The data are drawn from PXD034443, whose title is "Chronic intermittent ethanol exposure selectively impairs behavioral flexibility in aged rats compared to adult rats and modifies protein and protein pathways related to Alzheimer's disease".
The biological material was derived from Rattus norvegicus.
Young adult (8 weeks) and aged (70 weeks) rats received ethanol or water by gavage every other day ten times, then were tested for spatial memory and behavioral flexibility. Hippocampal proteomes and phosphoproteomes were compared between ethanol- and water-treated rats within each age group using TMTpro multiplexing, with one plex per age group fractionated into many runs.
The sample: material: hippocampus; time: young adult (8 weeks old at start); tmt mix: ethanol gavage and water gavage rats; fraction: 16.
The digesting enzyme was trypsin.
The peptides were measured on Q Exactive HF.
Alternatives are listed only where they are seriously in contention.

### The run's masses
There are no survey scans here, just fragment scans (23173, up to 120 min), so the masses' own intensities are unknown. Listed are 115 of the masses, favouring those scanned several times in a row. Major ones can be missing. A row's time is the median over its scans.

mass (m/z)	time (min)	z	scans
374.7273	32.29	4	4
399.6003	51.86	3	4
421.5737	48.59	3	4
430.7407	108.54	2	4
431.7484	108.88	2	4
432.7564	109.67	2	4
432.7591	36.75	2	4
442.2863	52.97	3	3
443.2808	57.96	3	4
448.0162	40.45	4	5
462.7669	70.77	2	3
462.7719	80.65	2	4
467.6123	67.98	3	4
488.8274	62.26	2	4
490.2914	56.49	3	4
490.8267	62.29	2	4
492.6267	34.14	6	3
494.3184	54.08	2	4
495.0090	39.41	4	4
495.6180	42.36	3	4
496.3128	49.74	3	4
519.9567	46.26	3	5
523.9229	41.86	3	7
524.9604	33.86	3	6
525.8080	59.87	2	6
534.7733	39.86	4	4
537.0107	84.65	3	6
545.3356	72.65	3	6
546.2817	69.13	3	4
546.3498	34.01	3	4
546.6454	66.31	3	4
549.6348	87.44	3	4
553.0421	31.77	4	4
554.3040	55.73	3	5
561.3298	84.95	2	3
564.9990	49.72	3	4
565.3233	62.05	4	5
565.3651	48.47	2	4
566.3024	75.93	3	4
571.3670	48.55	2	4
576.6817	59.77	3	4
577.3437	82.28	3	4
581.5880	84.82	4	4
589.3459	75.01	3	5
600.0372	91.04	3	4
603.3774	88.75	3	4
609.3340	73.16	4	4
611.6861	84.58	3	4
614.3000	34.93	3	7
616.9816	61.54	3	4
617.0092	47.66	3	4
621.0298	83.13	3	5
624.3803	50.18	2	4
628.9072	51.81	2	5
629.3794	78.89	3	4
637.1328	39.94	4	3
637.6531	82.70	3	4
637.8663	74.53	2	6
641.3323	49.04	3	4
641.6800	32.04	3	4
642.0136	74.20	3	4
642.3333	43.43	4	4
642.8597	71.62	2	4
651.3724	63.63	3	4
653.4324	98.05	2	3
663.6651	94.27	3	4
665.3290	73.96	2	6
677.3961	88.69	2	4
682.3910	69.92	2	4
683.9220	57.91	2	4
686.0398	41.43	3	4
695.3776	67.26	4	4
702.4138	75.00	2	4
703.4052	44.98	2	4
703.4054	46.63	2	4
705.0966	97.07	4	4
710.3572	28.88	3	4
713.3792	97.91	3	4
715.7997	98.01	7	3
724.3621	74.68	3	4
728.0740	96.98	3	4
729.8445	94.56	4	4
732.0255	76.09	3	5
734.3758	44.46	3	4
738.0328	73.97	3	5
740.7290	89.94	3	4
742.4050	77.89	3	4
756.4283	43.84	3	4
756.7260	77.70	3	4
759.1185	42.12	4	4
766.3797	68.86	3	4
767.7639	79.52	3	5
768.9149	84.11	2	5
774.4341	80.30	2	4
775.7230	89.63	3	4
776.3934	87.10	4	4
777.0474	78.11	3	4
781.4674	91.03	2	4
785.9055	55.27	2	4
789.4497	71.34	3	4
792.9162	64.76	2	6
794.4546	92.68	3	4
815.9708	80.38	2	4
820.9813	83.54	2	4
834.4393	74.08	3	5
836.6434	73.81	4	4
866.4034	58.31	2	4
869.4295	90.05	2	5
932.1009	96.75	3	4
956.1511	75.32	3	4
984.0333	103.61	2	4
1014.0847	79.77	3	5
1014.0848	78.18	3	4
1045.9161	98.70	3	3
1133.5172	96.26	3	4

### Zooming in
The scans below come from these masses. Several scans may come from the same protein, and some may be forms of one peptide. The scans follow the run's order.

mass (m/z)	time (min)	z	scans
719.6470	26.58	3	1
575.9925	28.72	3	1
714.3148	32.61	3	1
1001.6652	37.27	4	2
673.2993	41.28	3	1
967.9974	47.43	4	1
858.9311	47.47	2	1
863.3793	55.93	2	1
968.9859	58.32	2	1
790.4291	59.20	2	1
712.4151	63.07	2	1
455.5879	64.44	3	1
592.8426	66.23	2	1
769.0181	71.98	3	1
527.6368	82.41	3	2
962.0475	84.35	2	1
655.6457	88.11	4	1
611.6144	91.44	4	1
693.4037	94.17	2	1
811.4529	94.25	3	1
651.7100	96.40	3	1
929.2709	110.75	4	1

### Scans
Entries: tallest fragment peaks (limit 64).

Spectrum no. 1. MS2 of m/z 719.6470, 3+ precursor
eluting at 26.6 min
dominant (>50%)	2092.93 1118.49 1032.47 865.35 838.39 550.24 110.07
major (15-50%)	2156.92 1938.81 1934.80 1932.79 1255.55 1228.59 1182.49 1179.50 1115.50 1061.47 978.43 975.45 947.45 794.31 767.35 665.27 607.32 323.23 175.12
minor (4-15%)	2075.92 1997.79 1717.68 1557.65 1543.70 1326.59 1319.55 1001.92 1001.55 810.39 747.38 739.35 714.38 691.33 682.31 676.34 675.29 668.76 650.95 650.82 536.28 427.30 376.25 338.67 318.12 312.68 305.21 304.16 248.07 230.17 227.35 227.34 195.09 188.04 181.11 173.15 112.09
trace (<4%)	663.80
Peptide matches:
  (+304.21)-AC(+57.02)AC(+57.02)AHGM(+15.99)LAEDGASC(+57.02)R (prob. 0.99)
Matched peaks: {"175.12": "y1", "550.24": "y5", "665.27": "y6", "794.31": "y7", "865.35": "y8", "978.43": "y9", "1182.49": "y11", "1319.55": "y12", "376.25": "b1", "536.28": "b2", "607.32": "b3", "767.35": "b4", "838.39": "b5", "975.45": "b6", "1032.47": "b7", "1179.50": "b8", "682.31": "b10²⁺", "318.12": "y2-NH3", "1061.47": "y10-CH4SO", "1118.49": "y11-CH4SO", "1255.55": "y12-CH4SO", "1326.59": "y13-CH4SO", "1557.65": "y15-CH4SO", "1717.68": "y16-CH4SO", "1115.50": "b8-CH4SO", "1228.59": "b9-CH4SO", "1543.70": "b12-CH4SO", "739.35": "a4", "810.39": "a5", "947.45": "a6", "2156.92": "prec", "195.09": "int(HG)", "248.07": "int(SC(+57.02))", "110.07": "immonium H", "112.09": "immonium R-NH3", "305.21": "tag ion"}

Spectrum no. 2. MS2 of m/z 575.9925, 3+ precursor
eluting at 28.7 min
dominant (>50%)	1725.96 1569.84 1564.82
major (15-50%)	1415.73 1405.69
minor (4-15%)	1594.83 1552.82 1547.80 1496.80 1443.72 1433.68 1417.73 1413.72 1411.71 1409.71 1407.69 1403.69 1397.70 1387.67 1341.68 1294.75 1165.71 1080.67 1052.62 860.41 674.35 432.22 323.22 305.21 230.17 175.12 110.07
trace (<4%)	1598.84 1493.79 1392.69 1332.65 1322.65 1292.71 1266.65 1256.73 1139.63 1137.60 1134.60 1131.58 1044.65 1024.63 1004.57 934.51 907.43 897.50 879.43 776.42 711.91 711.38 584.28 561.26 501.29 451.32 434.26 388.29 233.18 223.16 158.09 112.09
Peptide matches:
  (+304.21)-EK(+304.21)GEIEQER (prob. 0.90)
Matched peaks: {"175.12": "y1", "432.22": "y3", "561.26": "y4", "674.35": "y5", "860.41": "y7", "1292.71": "y8", "434.26": "b1", "1052.62": "b4", "1165.71": "b5", "1294.75": "b6", "711.91": "b7²⁺", "158.09": "y1-NH3", "1024.63": "a4", "1725.96": "prec", "112.09": "immonium R-NH3", "305.21": "tag ion"}

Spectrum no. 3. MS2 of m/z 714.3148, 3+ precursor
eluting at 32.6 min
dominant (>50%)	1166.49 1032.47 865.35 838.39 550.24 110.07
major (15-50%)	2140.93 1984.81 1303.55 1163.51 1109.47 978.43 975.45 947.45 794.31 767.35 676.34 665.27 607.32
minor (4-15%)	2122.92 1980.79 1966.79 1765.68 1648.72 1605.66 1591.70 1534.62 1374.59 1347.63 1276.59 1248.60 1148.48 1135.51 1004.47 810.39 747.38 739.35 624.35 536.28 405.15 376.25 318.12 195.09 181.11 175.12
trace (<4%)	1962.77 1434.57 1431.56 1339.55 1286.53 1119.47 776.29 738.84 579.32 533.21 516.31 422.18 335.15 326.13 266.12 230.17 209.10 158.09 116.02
Compared with scan 1, the neutral mass is about 16.00 Da lighter. The peaks in common include that scan's b6, b7, y1, y5, y6, y7, y8 and y9. Moved by the same mass: that scan's b8 to 1163.51, y11 to 1166.49, y12 to 1303.55.
Peptide matches:
  (+304.21)-AC(+57.02)AC(+57.02)AHGMLAEDGASC(+57.02)R (prob. 0.99)
Matched peaks: {"175.12": "y1", "335.15": "y2", "422.18": "y3", "550.24": "y5", "665.27": "y6", "794.31": "y7", "865.35": "y8", "978.43": "y9", "1109.47": "y10", "1166.49": "y11", "1303.55": "y12", "1374.59": "y13", "1534.62": "y14", "1605.66": "y15", "1765.68": "y16", "376.25": "b1", "536.28": "b2", "607.32": "b3", "767.35": "b4", "838.39": "b5", "975.45": "b6", "1032.47": "b7", "1163.51": "b8", "1276.59": "b9", "1347.63": "b10", "738.84": "b11²⁺", "1591.70": "b12", "1648.72": "b13", "158.09": "y1-NH3", "318.12": "y2-NH3", "405.15": "y3-NH3", "533.21": "y5-NH3", "776.29": "y7-H2O", "1148.48": "y11-H2O", "1286.53": "y12-NH3", "579.32": "a3", "739.35": "a4", "810.39": "a5", "947.45": "a6", "1004.47": "a7", "1135.51": "a8", "1248.60": "a9", "2140.93": "prec", "181.11": "int(AH-CO)", "195.09": "int(HG)", "209.10": "int(AH)", "266.12": "int(AHG)", "326.13": "int(HGM)", "110.07": "immonium H"}

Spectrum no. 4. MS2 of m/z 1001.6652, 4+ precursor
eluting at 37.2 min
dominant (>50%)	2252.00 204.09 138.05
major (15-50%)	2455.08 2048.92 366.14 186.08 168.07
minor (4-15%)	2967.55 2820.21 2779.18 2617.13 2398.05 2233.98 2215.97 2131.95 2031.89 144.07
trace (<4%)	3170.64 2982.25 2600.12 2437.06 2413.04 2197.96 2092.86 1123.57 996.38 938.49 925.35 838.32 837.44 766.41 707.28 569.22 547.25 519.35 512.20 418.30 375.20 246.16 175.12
Peptide matches: unassigned

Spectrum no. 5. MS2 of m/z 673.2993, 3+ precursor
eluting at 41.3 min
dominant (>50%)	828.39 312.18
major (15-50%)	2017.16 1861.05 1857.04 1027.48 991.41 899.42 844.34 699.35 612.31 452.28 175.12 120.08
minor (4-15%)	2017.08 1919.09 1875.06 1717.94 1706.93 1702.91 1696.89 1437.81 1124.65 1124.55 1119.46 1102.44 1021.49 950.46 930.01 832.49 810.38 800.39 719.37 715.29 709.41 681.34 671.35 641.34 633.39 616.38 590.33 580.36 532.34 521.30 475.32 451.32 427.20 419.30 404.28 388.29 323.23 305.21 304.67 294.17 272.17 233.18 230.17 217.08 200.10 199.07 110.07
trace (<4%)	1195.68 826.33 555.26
Peptide matches:
  (+304.21)-FC(+57.02)SEAQFEC(+57.02)QN(+0.98)HR (prob. 0.99)
Matched peaks: {"175.12": "y1", "312.18": "y2", "427.20": "y3", "555.26": "y4", "715.29": "y5", "844.34": "y6", "991.41": "y7", "1119.46": "y8", "452.28": "b1", "612.31": "b2", "699.35": "b3", "828.39": "b4", "899.42": "b5", "1027.48": "b6", "294.17": "y2-H2O", "826.33": "y6-H2O", "1102.44": "y8-NH3", "681.34": "b3-H2O", "810.38": "b4-H2O", "671.35": "a3", "800.39": "a4", "199.07": "int(SE-H2O)", "200.10": "int(AQ)", "217.08": "int(SE)", "110.07": "immonium H", "120.08": "immonium F", "305.21": "tag ion"}

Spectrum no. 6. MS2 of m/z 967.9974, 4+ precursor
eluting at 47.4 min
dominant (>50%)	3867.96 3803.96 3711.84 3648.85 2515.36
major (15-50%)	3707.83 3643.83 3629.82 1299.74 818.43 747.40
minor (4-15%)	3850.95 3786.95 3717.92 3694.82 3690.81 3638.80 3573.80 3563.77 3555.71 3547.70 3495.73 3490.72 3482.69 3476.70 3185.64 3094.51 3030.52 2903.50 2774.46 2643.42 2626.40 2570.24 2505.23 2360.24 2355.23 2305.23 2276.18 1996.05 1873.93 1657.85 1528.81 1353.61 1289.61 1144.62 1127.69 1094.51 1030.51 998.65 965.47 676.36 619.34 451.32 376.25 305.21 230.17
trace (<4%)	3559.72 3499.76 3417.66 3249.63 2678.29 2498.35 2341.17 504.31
Peptide matches:
  (+304.21)-AQDGAAM(+15.99)EMQPLK(+304.21)SEEGGDGDEK(+304.21)DK(+304.21) (prob. 0.99)
Matched peaks: {"451.32": "y1", "998.65": "y3", "1127.69": "y4", "1299.74": "y6", "1528.81": "y9", "1657.85": "y10", "1873.93": "y12", "376.25": "b1", "504.31": "b2", "619.34": "b3", "676.36": "b4", "747.40": "b5", "818.43": "b6", "965.47": "b7", "1094.51": "b8", "1353.61": "b10", "1996.05": "b13", "2341.17": "b16", "2570.24": "b19", "1144.62": "y13-H2O²⁺", "2498.35": "y15-H2O", "2626.40": "y16-H2O", "3476.70": "y24-NH3", "1030.51": "b8-CH4SO", "1289.61": "b10-CH4SO", "2678.29": "b21-CH4SO", "305.21": "tag ion"}

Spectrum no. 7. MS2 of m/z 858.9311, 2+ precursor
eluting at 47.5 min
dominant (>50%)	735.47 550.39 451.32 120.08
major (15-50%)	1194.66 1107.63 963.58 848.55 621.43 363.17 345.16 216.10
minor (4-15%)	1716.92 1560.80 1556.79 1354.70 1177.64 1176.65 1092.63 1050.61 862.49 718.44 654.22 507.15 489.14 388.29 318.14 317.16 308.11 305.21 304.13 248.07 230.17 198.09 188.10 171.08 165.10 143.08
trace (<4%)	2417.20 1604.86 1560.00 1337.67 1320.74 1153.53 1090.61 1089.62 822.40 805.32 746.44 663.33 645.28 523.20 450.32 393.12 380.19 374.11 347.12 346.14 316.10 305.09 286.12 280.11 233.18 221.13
Peptide matches:
  NTFC(+57.02)SGSDLNAVK(+304.21) (prob. 0.99)
Matched peaks: {"451.32": "y1", "550.39": "y2", "621.43": "y3", "735.47": "y4", "848.55": "y5", "963.58": "y6", "1050.61": "y7", "1107.63": "y8", "1194.66": "y9", "1354.70": "y10", "216.10": "b2", "363.17": "b3", "523.20": "b4", "718.44": "y4-NH3", "1089.62": "y8-H2O", "1090.61": "y8-NH3", "1176.65": "y9-H2O", "1177.64": "y9-NH3", "1337.67": "y10-NH3", "198.09": "b2-H2O", "345.16": "b3-H2O", "346.14": "b3-NH3", "188.10": "a2", "248.07": "int(C(+57.02)S)", "280.11": "int(FC(+57.02)-CO)", "305.09": "int(C(+57.02)SG)", "308.11": "int(FC(+57.02))", "347.12": "int(SGSD)", "120.08": "immonium F", "305.21": "tag ion"}

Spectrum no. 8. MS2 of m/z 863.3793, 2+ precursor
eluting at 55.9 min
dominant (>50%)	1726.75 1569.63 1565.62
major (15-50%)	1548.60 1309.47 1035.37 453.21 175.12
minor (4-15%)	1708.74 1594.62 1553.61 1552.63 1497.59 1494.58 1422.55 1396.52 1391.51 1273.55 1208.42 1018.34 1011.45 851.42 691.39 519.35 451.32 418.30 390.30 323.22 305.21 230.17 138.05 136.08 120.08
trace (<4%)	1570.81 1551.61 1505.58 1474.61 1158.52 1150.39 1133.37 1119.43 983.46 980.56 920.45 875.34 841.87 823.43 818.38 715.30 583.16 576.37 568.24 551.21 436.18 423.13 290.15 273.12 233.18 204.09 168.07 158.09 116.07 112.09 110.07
Peptide matches:
  (+304.21)-LTGDC(+57.02)C(+57.02)FDYDR (prob. 0.99)
Matched peaks: {"175.12": "y1", "290.15": "y2", "453.21": "y3", "568.24": "y4", "715.30": "y5", "875.34": "y6", "1035.37": "y7", "1150.39": "y8", "418.30": "b1", "519.35": "b2", "576.37": "b3", "691.39": "b4", "851.42": "b5", "1011.45": "b6", "1158.52": "b7", "1273.55": "b8", "158.09": "y1-NH3", "273.12": "y2-NH3", "436.18": "y3-NH3", "551.21": "y4-NH3", "1018.34": "y7-NH3", "1133.37": "y8-NH3", "390.30": "a1", "823.43": "a5", "983.46": "a6", "423.13": "int(C(+57.02)FD)", "583.16": "int(DC(+57.02)C(+57.02)F)", "112.09": "immonium R-NH3", "120.08": "immonium F", "136.08": "immonium Y", "305.21": "tag ion"}

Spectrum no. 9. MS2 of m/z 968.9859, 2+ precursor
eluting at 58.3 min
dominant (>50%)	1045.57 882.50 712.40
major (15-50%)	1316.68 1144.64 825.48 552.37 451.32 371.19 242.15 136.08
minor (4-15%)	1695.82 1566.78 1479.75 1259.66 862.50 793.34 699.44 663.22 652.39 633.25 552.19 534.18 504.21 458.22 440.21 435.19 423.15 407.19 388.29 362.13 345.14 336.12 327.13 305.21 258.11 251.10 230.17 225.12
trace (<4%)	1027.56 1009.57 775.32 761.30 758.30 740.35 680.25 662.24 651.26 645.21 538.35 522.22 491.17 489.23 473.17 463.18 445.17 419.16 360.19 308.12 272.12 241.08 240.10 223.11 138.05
Peptide matches:
  IQESYGDVYGIC(+57.02)TK(+304.21) (prob. 0.99)
Matched peaks: {"451.32": "y1", "552.37": "y2", "712.40": "y3", "825.48": "y4", "882.50": "y5", "1045.57": "y6", "1144.64": "y7", "1259.66": "y8", "1316.68": "y9", "1479.75": "y10", "1566.78": "y11", "1695.82": "y12", "242.15": "b2", "371.19": "b3", "458.22": "b4", "793.34": "b7", "1027.56": "y6-H2O", "225.12": "b2-NH3", "440.21": "b4-H2O", "775.32": "b7-H2O", "223.11": "int(SY-CO)", "240.10": "int(QE-H2O)", "251.10": "int(SY)", "258.11": "int(QE)", "272.12": "int(GDV)", "327.13": "int(QES-H2O)", "336.12": "int(YGD)", "345.14": "int(QES)", "423.15": "int(SYGD)", "435.19": "int(YGDV)", "136.08": "immonium Y", "305.21": "tag ion"}

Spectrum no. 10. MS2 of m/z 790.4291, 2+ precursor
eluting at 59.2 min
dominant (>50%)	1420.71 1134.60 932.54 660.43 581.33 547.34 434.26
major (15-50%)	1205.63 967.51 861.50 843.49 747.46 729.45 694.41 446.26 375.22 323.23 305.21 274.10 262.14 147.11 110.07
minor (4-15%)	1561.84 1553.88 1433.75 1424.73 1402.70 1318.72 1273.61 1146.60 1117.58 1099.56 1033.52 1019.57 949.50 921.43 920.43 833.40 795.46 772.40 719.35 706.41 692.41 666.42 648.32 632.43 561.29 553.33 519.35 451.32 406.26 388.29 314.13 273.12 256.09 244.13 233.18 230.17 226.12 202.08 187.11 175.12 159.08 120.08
Peptide matches: no peptide assigned

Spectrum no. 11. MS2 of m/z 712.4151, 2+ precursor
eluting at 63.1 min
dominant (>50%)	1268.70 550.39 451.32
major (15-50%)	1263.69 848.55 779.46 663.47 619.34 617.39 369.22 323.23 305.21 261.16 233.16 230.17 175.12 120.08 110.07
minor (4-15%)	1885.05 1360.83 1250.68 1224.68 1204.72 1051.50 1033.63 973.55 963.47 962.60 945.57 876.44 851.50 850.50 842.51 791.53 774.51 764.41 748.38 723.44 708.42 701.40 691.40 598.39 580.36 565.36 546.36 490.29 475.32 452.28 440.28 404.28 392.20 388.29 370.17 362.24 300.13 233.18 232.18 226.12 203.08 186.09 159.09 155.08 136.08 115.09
Peptide matches:
  (+304.21)-FLGTPTTNLR (prob. 0.90)
Matched peaks: {"175.12": "y1", "701.40": "y6", "452.28": "b1", "565.36": "b2", "723.44": "b4", "120.08": "immonium F", "305.21": "tag ion"}

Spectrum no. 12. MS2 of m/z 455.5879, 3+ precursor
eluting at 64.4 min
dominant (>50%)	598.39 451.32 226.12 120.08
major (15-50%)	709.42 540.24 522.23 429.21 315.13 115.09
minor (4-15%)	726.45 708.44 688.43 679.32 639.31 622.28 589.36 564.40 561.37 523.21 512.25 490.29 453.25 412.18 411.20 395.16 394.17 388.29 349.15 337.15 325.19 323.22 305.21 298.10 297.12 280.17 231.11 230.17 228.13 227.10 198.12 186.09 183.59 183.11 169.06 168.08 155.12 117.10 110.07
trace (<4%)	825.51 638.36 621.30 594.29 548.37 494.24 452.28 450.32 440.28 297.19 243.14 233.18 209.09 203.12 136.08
Peptide matches: unknown

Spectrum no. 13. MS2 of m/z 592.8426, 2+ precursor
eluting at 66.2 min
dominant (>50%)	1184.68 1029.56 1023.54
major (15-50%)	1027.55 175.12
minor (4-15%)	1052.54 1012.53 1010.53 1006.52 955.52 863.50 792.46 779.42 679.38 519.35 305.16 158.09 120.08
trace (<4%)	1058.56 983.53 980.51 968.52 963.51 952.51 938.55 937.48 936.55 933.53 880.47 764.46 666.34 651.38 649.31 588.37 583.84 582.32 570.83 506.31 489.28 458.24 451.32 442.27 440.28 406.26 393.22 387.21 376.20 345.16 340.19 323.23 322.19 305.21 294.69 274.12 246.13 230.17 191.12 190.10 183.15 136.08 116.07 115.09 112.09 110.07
Peptide matches:
  (+304.21)-TIC(+57.02)LAFR (prob. 0.99)
Matched peaks: {"175.12": "y1", "322.19": "y2", "393.22": "y3", "506.31": "y4", "666.34": "y5", "779.42": "y6", "406.26": "b1", "519.35": "b2", "679.38": "b3", "792.46": "b4", "863.50": "b5", "158.09": "y1-NH3", "305.16": "y2-NH3", "376.20": "y3-NH3", "489.28": "y4-NH3", "649.31": "y5-NH3", "651.38": "a3", "764.46": "a4", "583.84": "prec-H2O²⁺", "1184.68": "prec", "112.09": "immonium R-NH3", "120.08": "immonium F", "305.21": "tag ion"}

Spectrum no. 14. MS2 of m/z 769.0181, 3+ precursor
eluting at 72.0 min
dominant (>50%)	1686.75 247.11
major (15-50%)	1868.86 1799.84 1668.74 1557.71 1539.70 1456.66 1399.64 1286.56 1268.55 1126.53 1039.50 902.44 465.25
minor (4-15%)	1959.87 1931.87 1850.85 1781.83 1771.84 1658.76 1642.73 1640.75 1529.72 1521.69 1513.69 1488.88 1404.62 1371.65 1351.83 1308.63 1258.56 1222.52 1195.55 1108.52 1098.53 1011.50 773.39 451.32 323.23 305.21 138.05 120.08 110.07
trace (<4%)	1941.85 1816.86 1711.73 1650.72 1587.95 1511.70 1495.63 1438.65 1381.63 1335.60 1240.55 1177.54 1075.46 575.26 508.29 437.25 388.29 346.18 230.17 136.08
Peptide matches:
  (+304.21)-C(+57.02)PPNEHSC(+57.02)LGTELC(+57.02)VPM (prob. 0.99)
Matched peaks: {"247.11": "y2", "346.18": "y3", "465.25": "b1", "773.39": "b4", "902.44": "b5", "1039.50": "b6", "1126.53": "b7", "1286.56": "b8", "1399.64": "b9", "1456.66": "b10", "1557.71": "b11", "1686.75": "b12", "1799.84": "b13", "1959.87": "b14", "1108.52": "b7-H2O", "1268.55": "b8-H2O", "1381.63": "b9-H2O", "1438.65": "b10-H2O", "1539.70": "b11-H2O", "1668.74": "b12-H2O", "1781.83": "b13-H2O", "1941.85": "b14-H2O", "437.25": "a1", "1011.50": "a6", "1098.53": "a7", "1258.56": "a8", "1371.65": "a9", "1529.72": "a11", "1658.76": "a12", "1771.84": "a13", "1931.87": "a14", "575.26": "int(PPNEH)", "110.07": "immonium H", "305.21": "tag ion"}

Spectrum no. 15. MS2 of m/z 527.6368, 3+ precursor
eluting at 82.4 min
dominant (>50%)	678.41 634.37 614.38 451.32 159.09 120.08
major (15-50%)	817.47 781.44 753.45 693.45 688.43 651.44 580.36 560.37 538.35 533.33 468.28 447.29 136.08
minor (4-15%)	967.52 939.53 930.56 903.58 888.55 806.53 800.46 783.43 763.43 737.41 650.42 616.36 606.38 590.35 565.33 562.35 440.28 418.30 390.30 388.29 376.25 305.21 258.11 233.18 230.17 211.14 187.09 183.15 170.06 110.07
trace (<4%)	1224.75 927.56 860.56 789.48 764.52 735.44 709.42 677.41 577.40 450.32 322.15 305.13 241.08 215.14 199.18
Peptide matches:
  (+304.21)-IDTFWYK(+304.21) (prob. 0.99)
Matched peaks: {"451.32": "y1", "614.38": "y2", "800.46": "y3", "418.30": "b1", "533.33": "b2", "634.37": "b3", "781.44": "b4", "967.52": "b5", "783.43": "y3-NH3", "616.36": "b3-H2O", "763.43": "b4-H2O", "390.30": "a1", "606.38": "a3", "753.45": "a4", "939.53": "a5", "120.08": "immonium F", "136.08": "immonium Y", "159.09": "immonium W", "305.21": "tag ion"}

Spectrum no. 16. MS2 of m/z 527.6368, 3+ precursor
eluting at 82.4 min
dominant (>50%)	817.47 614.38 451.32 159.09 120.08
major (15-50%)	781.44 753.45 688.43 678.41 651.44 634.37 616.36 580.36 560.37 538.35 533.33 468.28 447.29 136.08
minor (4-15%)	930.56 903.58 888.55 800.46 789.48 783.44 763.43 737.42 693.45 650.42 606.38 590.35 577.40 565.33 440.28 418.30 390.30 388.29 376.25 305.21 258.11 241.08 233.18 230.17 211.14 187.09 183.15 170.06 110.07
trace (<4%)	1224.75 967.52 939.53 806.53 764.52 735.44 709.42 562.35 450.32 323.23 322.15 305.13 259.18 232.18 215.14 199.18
The same precursor as scan 15 and at about the same time. Recurring here: scan 15's b1, b2, b3, b4, b5, y1, y2 and y3.
Peptide matches:
  (+304.21)-IDTFWYK(+304.21) (prob. 0.99)
Matched peaks: {"451.32": "y1", "614.38": "y2", "800.46": "y3", "418.30": "b1", "533.33": "b2", "634.37": "b3", "781.44": "b4", "967.52": "b5", "783.44": "y3-NH3", "616.36": "b3-H2O", "763.43": "b4-H2O", "390.30": "a1", "606.38": "a3", "753.45": "a4", "939.53": "a5", "120.08": "immonium F", "136.08": "immonium Y", "159.09": "immonium W", "305.21": "tag ion"}

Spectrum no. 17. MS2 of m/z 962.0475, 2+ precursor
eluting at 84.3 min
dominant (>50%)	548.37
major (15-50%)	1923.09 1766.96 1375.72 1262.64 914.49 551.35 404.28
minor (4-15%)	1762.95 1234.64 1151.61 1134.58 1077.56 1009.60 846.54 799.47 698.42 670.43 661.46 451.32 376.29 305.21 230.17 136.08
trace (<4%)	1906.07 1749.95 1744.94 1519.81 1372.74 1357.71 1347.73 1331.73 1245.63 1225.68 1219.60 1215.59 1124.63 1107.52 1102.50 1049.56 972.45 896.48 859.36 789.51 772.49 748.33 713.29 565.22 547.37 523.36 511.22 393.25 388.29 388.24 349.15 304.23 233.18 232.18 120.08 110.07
Peptide matches:
  (+304.21)-VFFTDYGQIPK(+304.21) (prob. 0.99)
Matched peaks: {"451.32": "y1", "548.37": "y2", "661.46": "y3", "789.51": "y4", "846.54": "y5", "1009.60": "y6", "1124.63": "y7", "1225.68": "y8", "1372.74": "y9", "1519.81": "y10", "404.28": "b1", "551.35": "b2", "698.42": "b3", "799.47": "b4", "914.49": "b5", "1077.56": "b6", "1134.58": "b7", "1262.64": "b8", "1375.72": "b9", "772.49": "y4-NH3", "896.48": "b5-H2O", "1357.71": "b9-H2O", "376.29": "a1", "523.36": "a2", "670.43": "a3", "1049.56": "a6", "1234.64": "a8", "1347.73": "a9", "1923.09": "prec", "349.15": "int(YGQ)", "511.22": "int(FFTD)", "120.08": "immonium F", "136.08": "immonium Y", "305.21": "tag ion"}

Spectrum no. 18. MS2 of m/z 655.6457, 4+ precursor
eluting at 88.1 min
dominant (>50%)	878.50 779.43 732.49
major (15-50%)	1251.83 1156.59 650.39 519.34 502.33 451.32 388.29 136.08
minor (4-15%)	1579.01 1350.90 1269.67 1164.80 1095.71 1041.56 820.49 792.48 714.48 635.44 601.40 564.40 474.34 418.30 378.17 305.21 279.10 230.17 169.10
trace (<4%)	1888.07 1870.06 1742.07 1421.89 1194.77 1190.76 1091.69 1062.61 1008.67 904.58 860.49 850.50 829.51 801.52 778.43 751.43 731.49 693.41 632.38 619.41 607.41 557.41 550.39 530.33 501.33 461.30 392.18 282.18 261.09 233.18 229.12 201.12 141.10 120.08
Peptide matches:
  (+304.21)-ITMEVYDLVSK(+304.21)PAIK(+304.21) (prob. 0.99)
Matched peaks: {"451.32": "y1", "564.40": "y2", "635.44": "y3", "732.49": "y4", "1164.80": "y5", "1251.83": "y6", "1350.90": "y7", "1579.01": "y9", "1742.07": "y10", "418.30": "b1", "519.34": "b2", "650.39": "b3", "779.43": "b4", "878.50": "b5", "1041.56": "b6", "1156.59": "b7", "1269.67": "b8", "1888.07": "b11", "714.48": "y4-H2O", "501.33": "b2-H2O", "632.38": "b3-H2O", "860.49": "b5-H2O", "1870.06": "b11-H2O", "751.43": "a4", "850.50": "a5", "141.10": "int(PA-CO)", "169.10": "int(PA)", "201.12": "int(EV-CO)", "229.12": "int(EV)", "261.09": "int(ME)", "279.10": "int(YD)", "282.18": "int(PAI)", "378.17": "int(VYD)", "392.18": "int(EVY)", "601.40": "int(K(+304.21)PA)", "619.41": "int(VSK(+304.21))", "136.08": "immonium Y", "305.21": "tag ion"}

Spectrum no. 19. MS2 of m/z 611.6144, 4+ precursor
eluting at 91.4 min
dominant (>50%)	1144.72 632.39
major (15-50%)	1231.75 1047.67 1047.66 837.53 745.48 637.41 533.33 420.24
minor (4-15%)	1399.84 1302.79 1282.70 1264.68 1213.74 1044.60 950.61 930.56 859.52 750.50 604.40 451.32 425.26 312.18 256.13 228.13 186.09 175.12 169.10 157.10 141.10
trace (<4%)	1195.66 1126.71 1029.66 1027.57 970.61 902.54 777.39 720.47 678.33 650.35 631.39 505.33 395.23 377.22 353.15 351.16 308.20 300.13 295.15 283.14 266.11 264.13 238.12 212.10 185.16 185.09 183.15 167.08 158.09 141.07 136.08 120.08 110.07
Peptide matches:
  (+304.21)-DIVINANPASPPLSLLVLHR (prob. 0.99)
Matched peaks: {"175.12": "y1", "312.18": "y2", "425.26": "y3", "637.41": "y5", "750.50": "y6", "837.53": "y7", "950.61": "y8", "1047.67": "y9", "1144.72": "y10", "1231.75": "y11", "1302.79": "y12", "1399.84": "y13", "420.24": "b1", "533.33": "b2", "632.39": "b3", "745.48": "b4", "859.52": "b5", "930.56": "b6", "1044.60": "b7", "158.09": "y1-NH3", "295.15": "y2-NH3", "1029.66": "y9-H2O", "1126.71": "y10-H2O", "1213.74": "y11-H2O", "1027.57": "b7-NH3", "1195.66": "b9-NH3", "1282.70": "b10-NH3", "505.33": "a2", "604.40": "a3", "141.10": "int(PA-CO)", "157.10": "int(SP-CO)", "167.08": "int(SP-H2O)", "169.10": "int(PA)", "185.09": "int(SP)", "186.09": "int(NA)", "212.10": "int(NP)", "228.13": "int(IN)", "238.12": "int(PAS-H2O)", "256.13": "int(PAS)", "283.14": "int(ANP)", "300.13": "int(NAN)", "308.20": "int(PPL)", "395.23": "int(SPPL)", "110.07": "immonium H"}

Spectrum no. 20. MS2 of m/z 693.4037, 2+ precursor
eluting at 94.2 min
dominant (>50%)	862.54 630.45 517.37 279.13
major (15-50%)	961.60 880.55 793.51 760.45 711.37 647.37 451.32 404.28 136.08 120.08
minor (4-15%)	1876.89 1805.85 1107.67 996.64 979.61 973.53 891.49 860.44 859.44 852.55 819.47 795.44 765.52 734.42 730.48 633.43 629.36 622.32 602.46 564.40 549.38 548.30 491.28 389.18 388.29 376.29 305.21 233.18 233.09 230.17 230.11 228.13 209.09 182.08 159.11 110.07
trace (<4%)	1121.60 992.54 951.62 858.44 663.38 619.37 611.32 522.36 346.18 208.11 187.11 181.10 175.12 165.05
Peptide matches:
  (+304.21)-VLIYSVQPY (prob. 0.99)
Matched peaks: {"182.08": "y1", "279.13": "y2", "404.28": "b1", "517.37": "b2", "630.45": "b3", "793.51": "b4", "880.55": "b5", "979.61": "b6", "1107.67": "b7", "389.18": "y3-H2O", "862.54": "b5-H2O", "961.60": "b6-H2O", "376.29": "a1", "602.46": "a3", "765.52": "a4", "852.55": "a5", "951.62": "a6", "159.11": "int(SV-CO)", "187.11": "int(SV)", "228.13": "int(VQ)", "136.08": "immonium Y", "305.21": "tag ion"}

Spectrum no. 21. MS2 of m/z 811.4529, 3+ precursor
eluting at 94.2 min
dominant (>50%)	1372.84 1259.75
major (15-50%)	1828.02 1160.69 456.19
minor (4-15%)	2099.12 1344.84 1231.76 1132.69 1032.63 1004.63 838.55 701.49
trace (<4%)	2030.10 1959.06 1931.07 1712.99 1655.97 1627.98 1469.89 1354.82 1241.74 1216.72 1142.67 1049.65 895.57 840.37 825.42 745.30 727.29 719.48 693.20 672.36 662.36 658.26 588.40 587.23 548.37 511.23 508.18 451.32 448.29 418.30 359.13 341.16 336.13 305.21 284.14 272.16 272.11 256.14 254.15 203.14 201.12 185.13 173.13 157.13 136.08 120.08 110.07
Peptide matches:
  (+304.21)-IGLIHGHQVIPWGDMASLAL (prob. 0.99)
Matched peaks: {"203.14": "y2", "672.36": "y19³⁺", "418.30": "b1", "588.40": "b3", "701.49": "b4", "838.55": "b5", "895.57": "b6", "448.29": "b6²⁺", "1032.63": "b7", "1160.69": "b8", "1259.75": "b9", "1372.84": "b10", "1469.89": "b11", "1655.97": "b12", "1712.99": "b13", "1828.02": "b14", "1959.06": "b15", "2030.10": "b16", "185.13": "y2-H2O", "1142.67": "b8-H2O", "1241.74": "b9-H2O", "1354.82": "b10-H2O", "2099.12": "b17-H2O", "1004.63": "a7", "1132.69": "a8", "1231.76": "a9", "1344.84": "a10", "1627.98": "a12", "1931.07": "a15", "173.13": "int(SL-CO)", "201.12": "int(SL)", "254.15": "int(ASL-H2O)", "256.14": "int(PW-CO)", "272.16": "int(ASL)", "284.14": "int(PW)", "341.16": "int(PWG)", "359.13": "int(WGD)", "456.19": "int(PWGD)", "587.23": "int(PWGDM)", "658.26": "int(PWGDMA)", "110.07": "immonium H", "305.21": "tag ion"}

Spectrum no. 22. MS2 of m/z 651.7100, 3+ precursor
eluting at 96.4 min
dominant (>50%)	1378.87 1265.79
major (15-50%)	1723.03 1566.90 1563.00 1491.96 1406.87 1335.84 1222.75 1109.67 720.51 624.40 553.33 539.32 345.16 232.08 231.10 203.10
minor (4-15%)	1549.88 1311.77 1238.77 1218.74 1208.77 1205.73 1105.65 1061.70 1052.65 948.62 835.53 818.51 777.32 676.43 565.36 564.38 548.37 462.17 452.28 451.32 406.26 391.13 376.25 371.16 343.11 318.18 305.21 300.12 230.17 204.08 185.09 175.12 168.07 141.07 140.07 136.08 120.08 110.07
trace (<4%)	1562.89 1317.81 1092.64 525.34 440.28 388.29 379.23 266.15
Peptide matches:
  TEC(+57.02)ALLGFILDLK(+304.21)R (prob. 0.65)
  TEC(+57.02)ALLGFLLDLK(+304.21)R (prob. 0.35)
Mass alone cannot separate the I and L versions.
Matched peaks under the best match: {"175.12": "y1", "720.51": "y3", "835.53": "y4", "948.62": "y5", "1061.70": "y6", "1208.77": "y7", "1265.79": "y8", "1378.87": "y9", "1491.96": "y10", "1563.00": "y11", "1723.03": "y12", "231.10": "b2", "391.13": "b3", "462.17": "b4", "818.51": "y4-NH3", "203.10": "a2", "204.08": "int(C(+57.02)A-CO)", "232.08": "int(C(+57.02)A)", "318.18": "int(LGF)", "345.16": "int(C(+57.02)AL)", "120.08": "immonium F", "305.21": "tag ion"}

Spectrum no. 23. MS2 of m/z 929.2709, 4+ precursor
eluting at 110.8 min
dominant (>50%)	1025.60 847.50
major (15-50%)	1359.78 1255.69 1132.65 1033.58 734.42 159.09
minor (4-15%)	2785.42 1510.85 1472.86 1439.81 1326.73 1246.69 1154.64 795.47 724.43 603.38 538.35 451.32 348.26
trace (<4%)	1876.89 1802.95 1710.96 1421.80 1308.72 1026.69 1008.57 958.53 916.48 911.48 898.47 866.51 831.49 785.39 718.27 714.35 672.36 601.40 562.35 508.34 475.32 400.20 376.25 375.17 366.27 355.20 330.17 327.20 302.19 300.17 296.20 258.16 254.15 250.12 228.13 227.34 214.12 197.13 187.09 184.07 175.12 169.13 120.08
Peptide matches:
  (+304.21)-AVQMLWVNLIMDTLASLALATEPPTESLLLR (prob. 0.99)
Matched peaks: {"175.12": "y1", "601.40": "y5", "831.49": "y7", "1025.60": "y9", "1154.64": "y10", "1255.69": "y11", "1326.73": "y12", "1439.81": "y13", "1510.85": "y14", "1710.96": "y16", "376.25": "b1", "475.32": "b2", "603.38": "b3", "734.42": "b4", "847.50": "b5", "1033.58": "b6", "1132.65": "b7", "1246.69": "b8", "1359.78": "b9", "1472.86": "b10", "1008.57": "y9-NH3", "1308.72": "y12-H2O", "1421.80": "y13-H2O", "1802.95": "b13-NH3", "348.26": "a1", "214.12": "int(VN)", "228.13": "int(VQ)", "300.17": "int(LW)", "327.20": "int(VNL)", "330.17": "int(DTL)", "400.20": "int(WVN)", "159.09": "immonium W"}

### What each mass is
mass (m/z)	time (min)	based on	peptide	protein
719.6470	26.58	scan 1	(+304.21)-AC(+57.02)AC(+57.02)AHGM(+15.99)LAEDGASC(+57.02)R	Lrp1
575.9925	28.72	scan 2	(+304.21)-EK(+304.21)GEIEQER	Atp2b1 (or a close relative)
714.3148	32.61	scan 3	(+304.21)-AC(+57.02)AC(+57.02)AHGMLAEDGASC(+57.02)R	Lrp1
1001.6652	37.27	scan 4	unassigned	-
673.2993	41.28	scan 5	(+304.21)-FC(+57.02)SEAQFEC(+57.02)QN(+0.98)HR	Lrp1
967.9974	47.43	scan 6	(+304.21)-AQDGAAM(+15.99)EMQPLK(+304.21)SEEGGDGDEK(+304.21)DK(+304.21)	Atp2b1
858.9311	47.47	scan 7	NTFC(+57.02)SGSDLNAVK(+304.21)	Echdc1
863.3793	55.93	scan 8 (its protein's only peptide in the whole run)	(+304.21)-LTGDC(+57.02)C(+57.02)FDYDR	Sbspon (rests on one peptide)
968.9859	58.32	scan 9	IQESYGDVYGIC(+57.02)TK(+304.21)	Atp2b1
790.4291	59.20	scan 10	unassigned	-
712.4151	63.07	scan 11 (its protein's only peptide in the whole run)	(+304.21)-FLGTPTTNLR	Sts (rests on one peptide)
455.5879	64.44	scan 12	unassigned	-
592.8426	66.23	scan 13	(+304.21)-TIC(+57.02)LAFR	Atp2b1
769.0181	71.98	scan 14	(+304.21)-C(+57.02)PPNEHSC(+57.02)LGTELC(+57.02)VPM	Lrp1
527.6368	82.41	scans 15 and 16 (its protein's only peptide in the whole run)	(+304.21)-IDTFWYK(+304.21)	Epm2a (rests on one peptide)
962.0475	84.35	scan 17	(+304.21)-VFFTDYGQIPK(+304.21)	Lrp1
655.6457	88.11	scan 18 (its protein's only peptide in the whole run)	(+304.21)-ITMEVYDLVSK(+304.21)PAIK(+304.21)	Cd48 (rests on one peptide)
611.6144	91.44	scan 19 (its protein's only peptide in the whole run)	(+304.21)-DIVINANPASPPLSLLVLHR	Aimp2 (rests on one peptide)
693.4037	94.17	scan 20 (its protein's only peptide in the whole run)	(+304.21)-VLIYSVQPY	Stat2 (rests on one peptide)
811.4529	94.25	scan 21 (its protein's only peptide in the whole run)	(+304.21)-IGLIHGHQVIPWGDMASLAL	Vps29 (rests on one peptide)
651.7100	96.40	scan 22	TEC(+57.02)ALLGFILDLK(+304.21)R (I or L uncertain)	Atp2b1 (or a close relative)
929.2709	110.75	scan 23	(+304.21)-AVQMLWVNLIMDTLASLALATEPPTESLLLR	Atp2b1

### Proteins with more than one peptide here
- Scans 1, 3, 5, 14 and 17: 4 peptides of Prolow-density lipoprotein receptor-related protein 1 (Lrp1, G3V928). These scans cover residues 73-89, 338-348, 2180-2196 and 2734-2746 of its 4545 residues.
- Scans 2, 6, 9, 13, 22 and 23: 6 peptides of Plasma membrane calcium-transporting ATPase 1 (Atp2b1, P11505). These scans cover residues 49-62, 325-349, 545-558, 647-653, 746-754 and 884-914 of its 1220 residues. 2 of the peptides could also come from a close relative.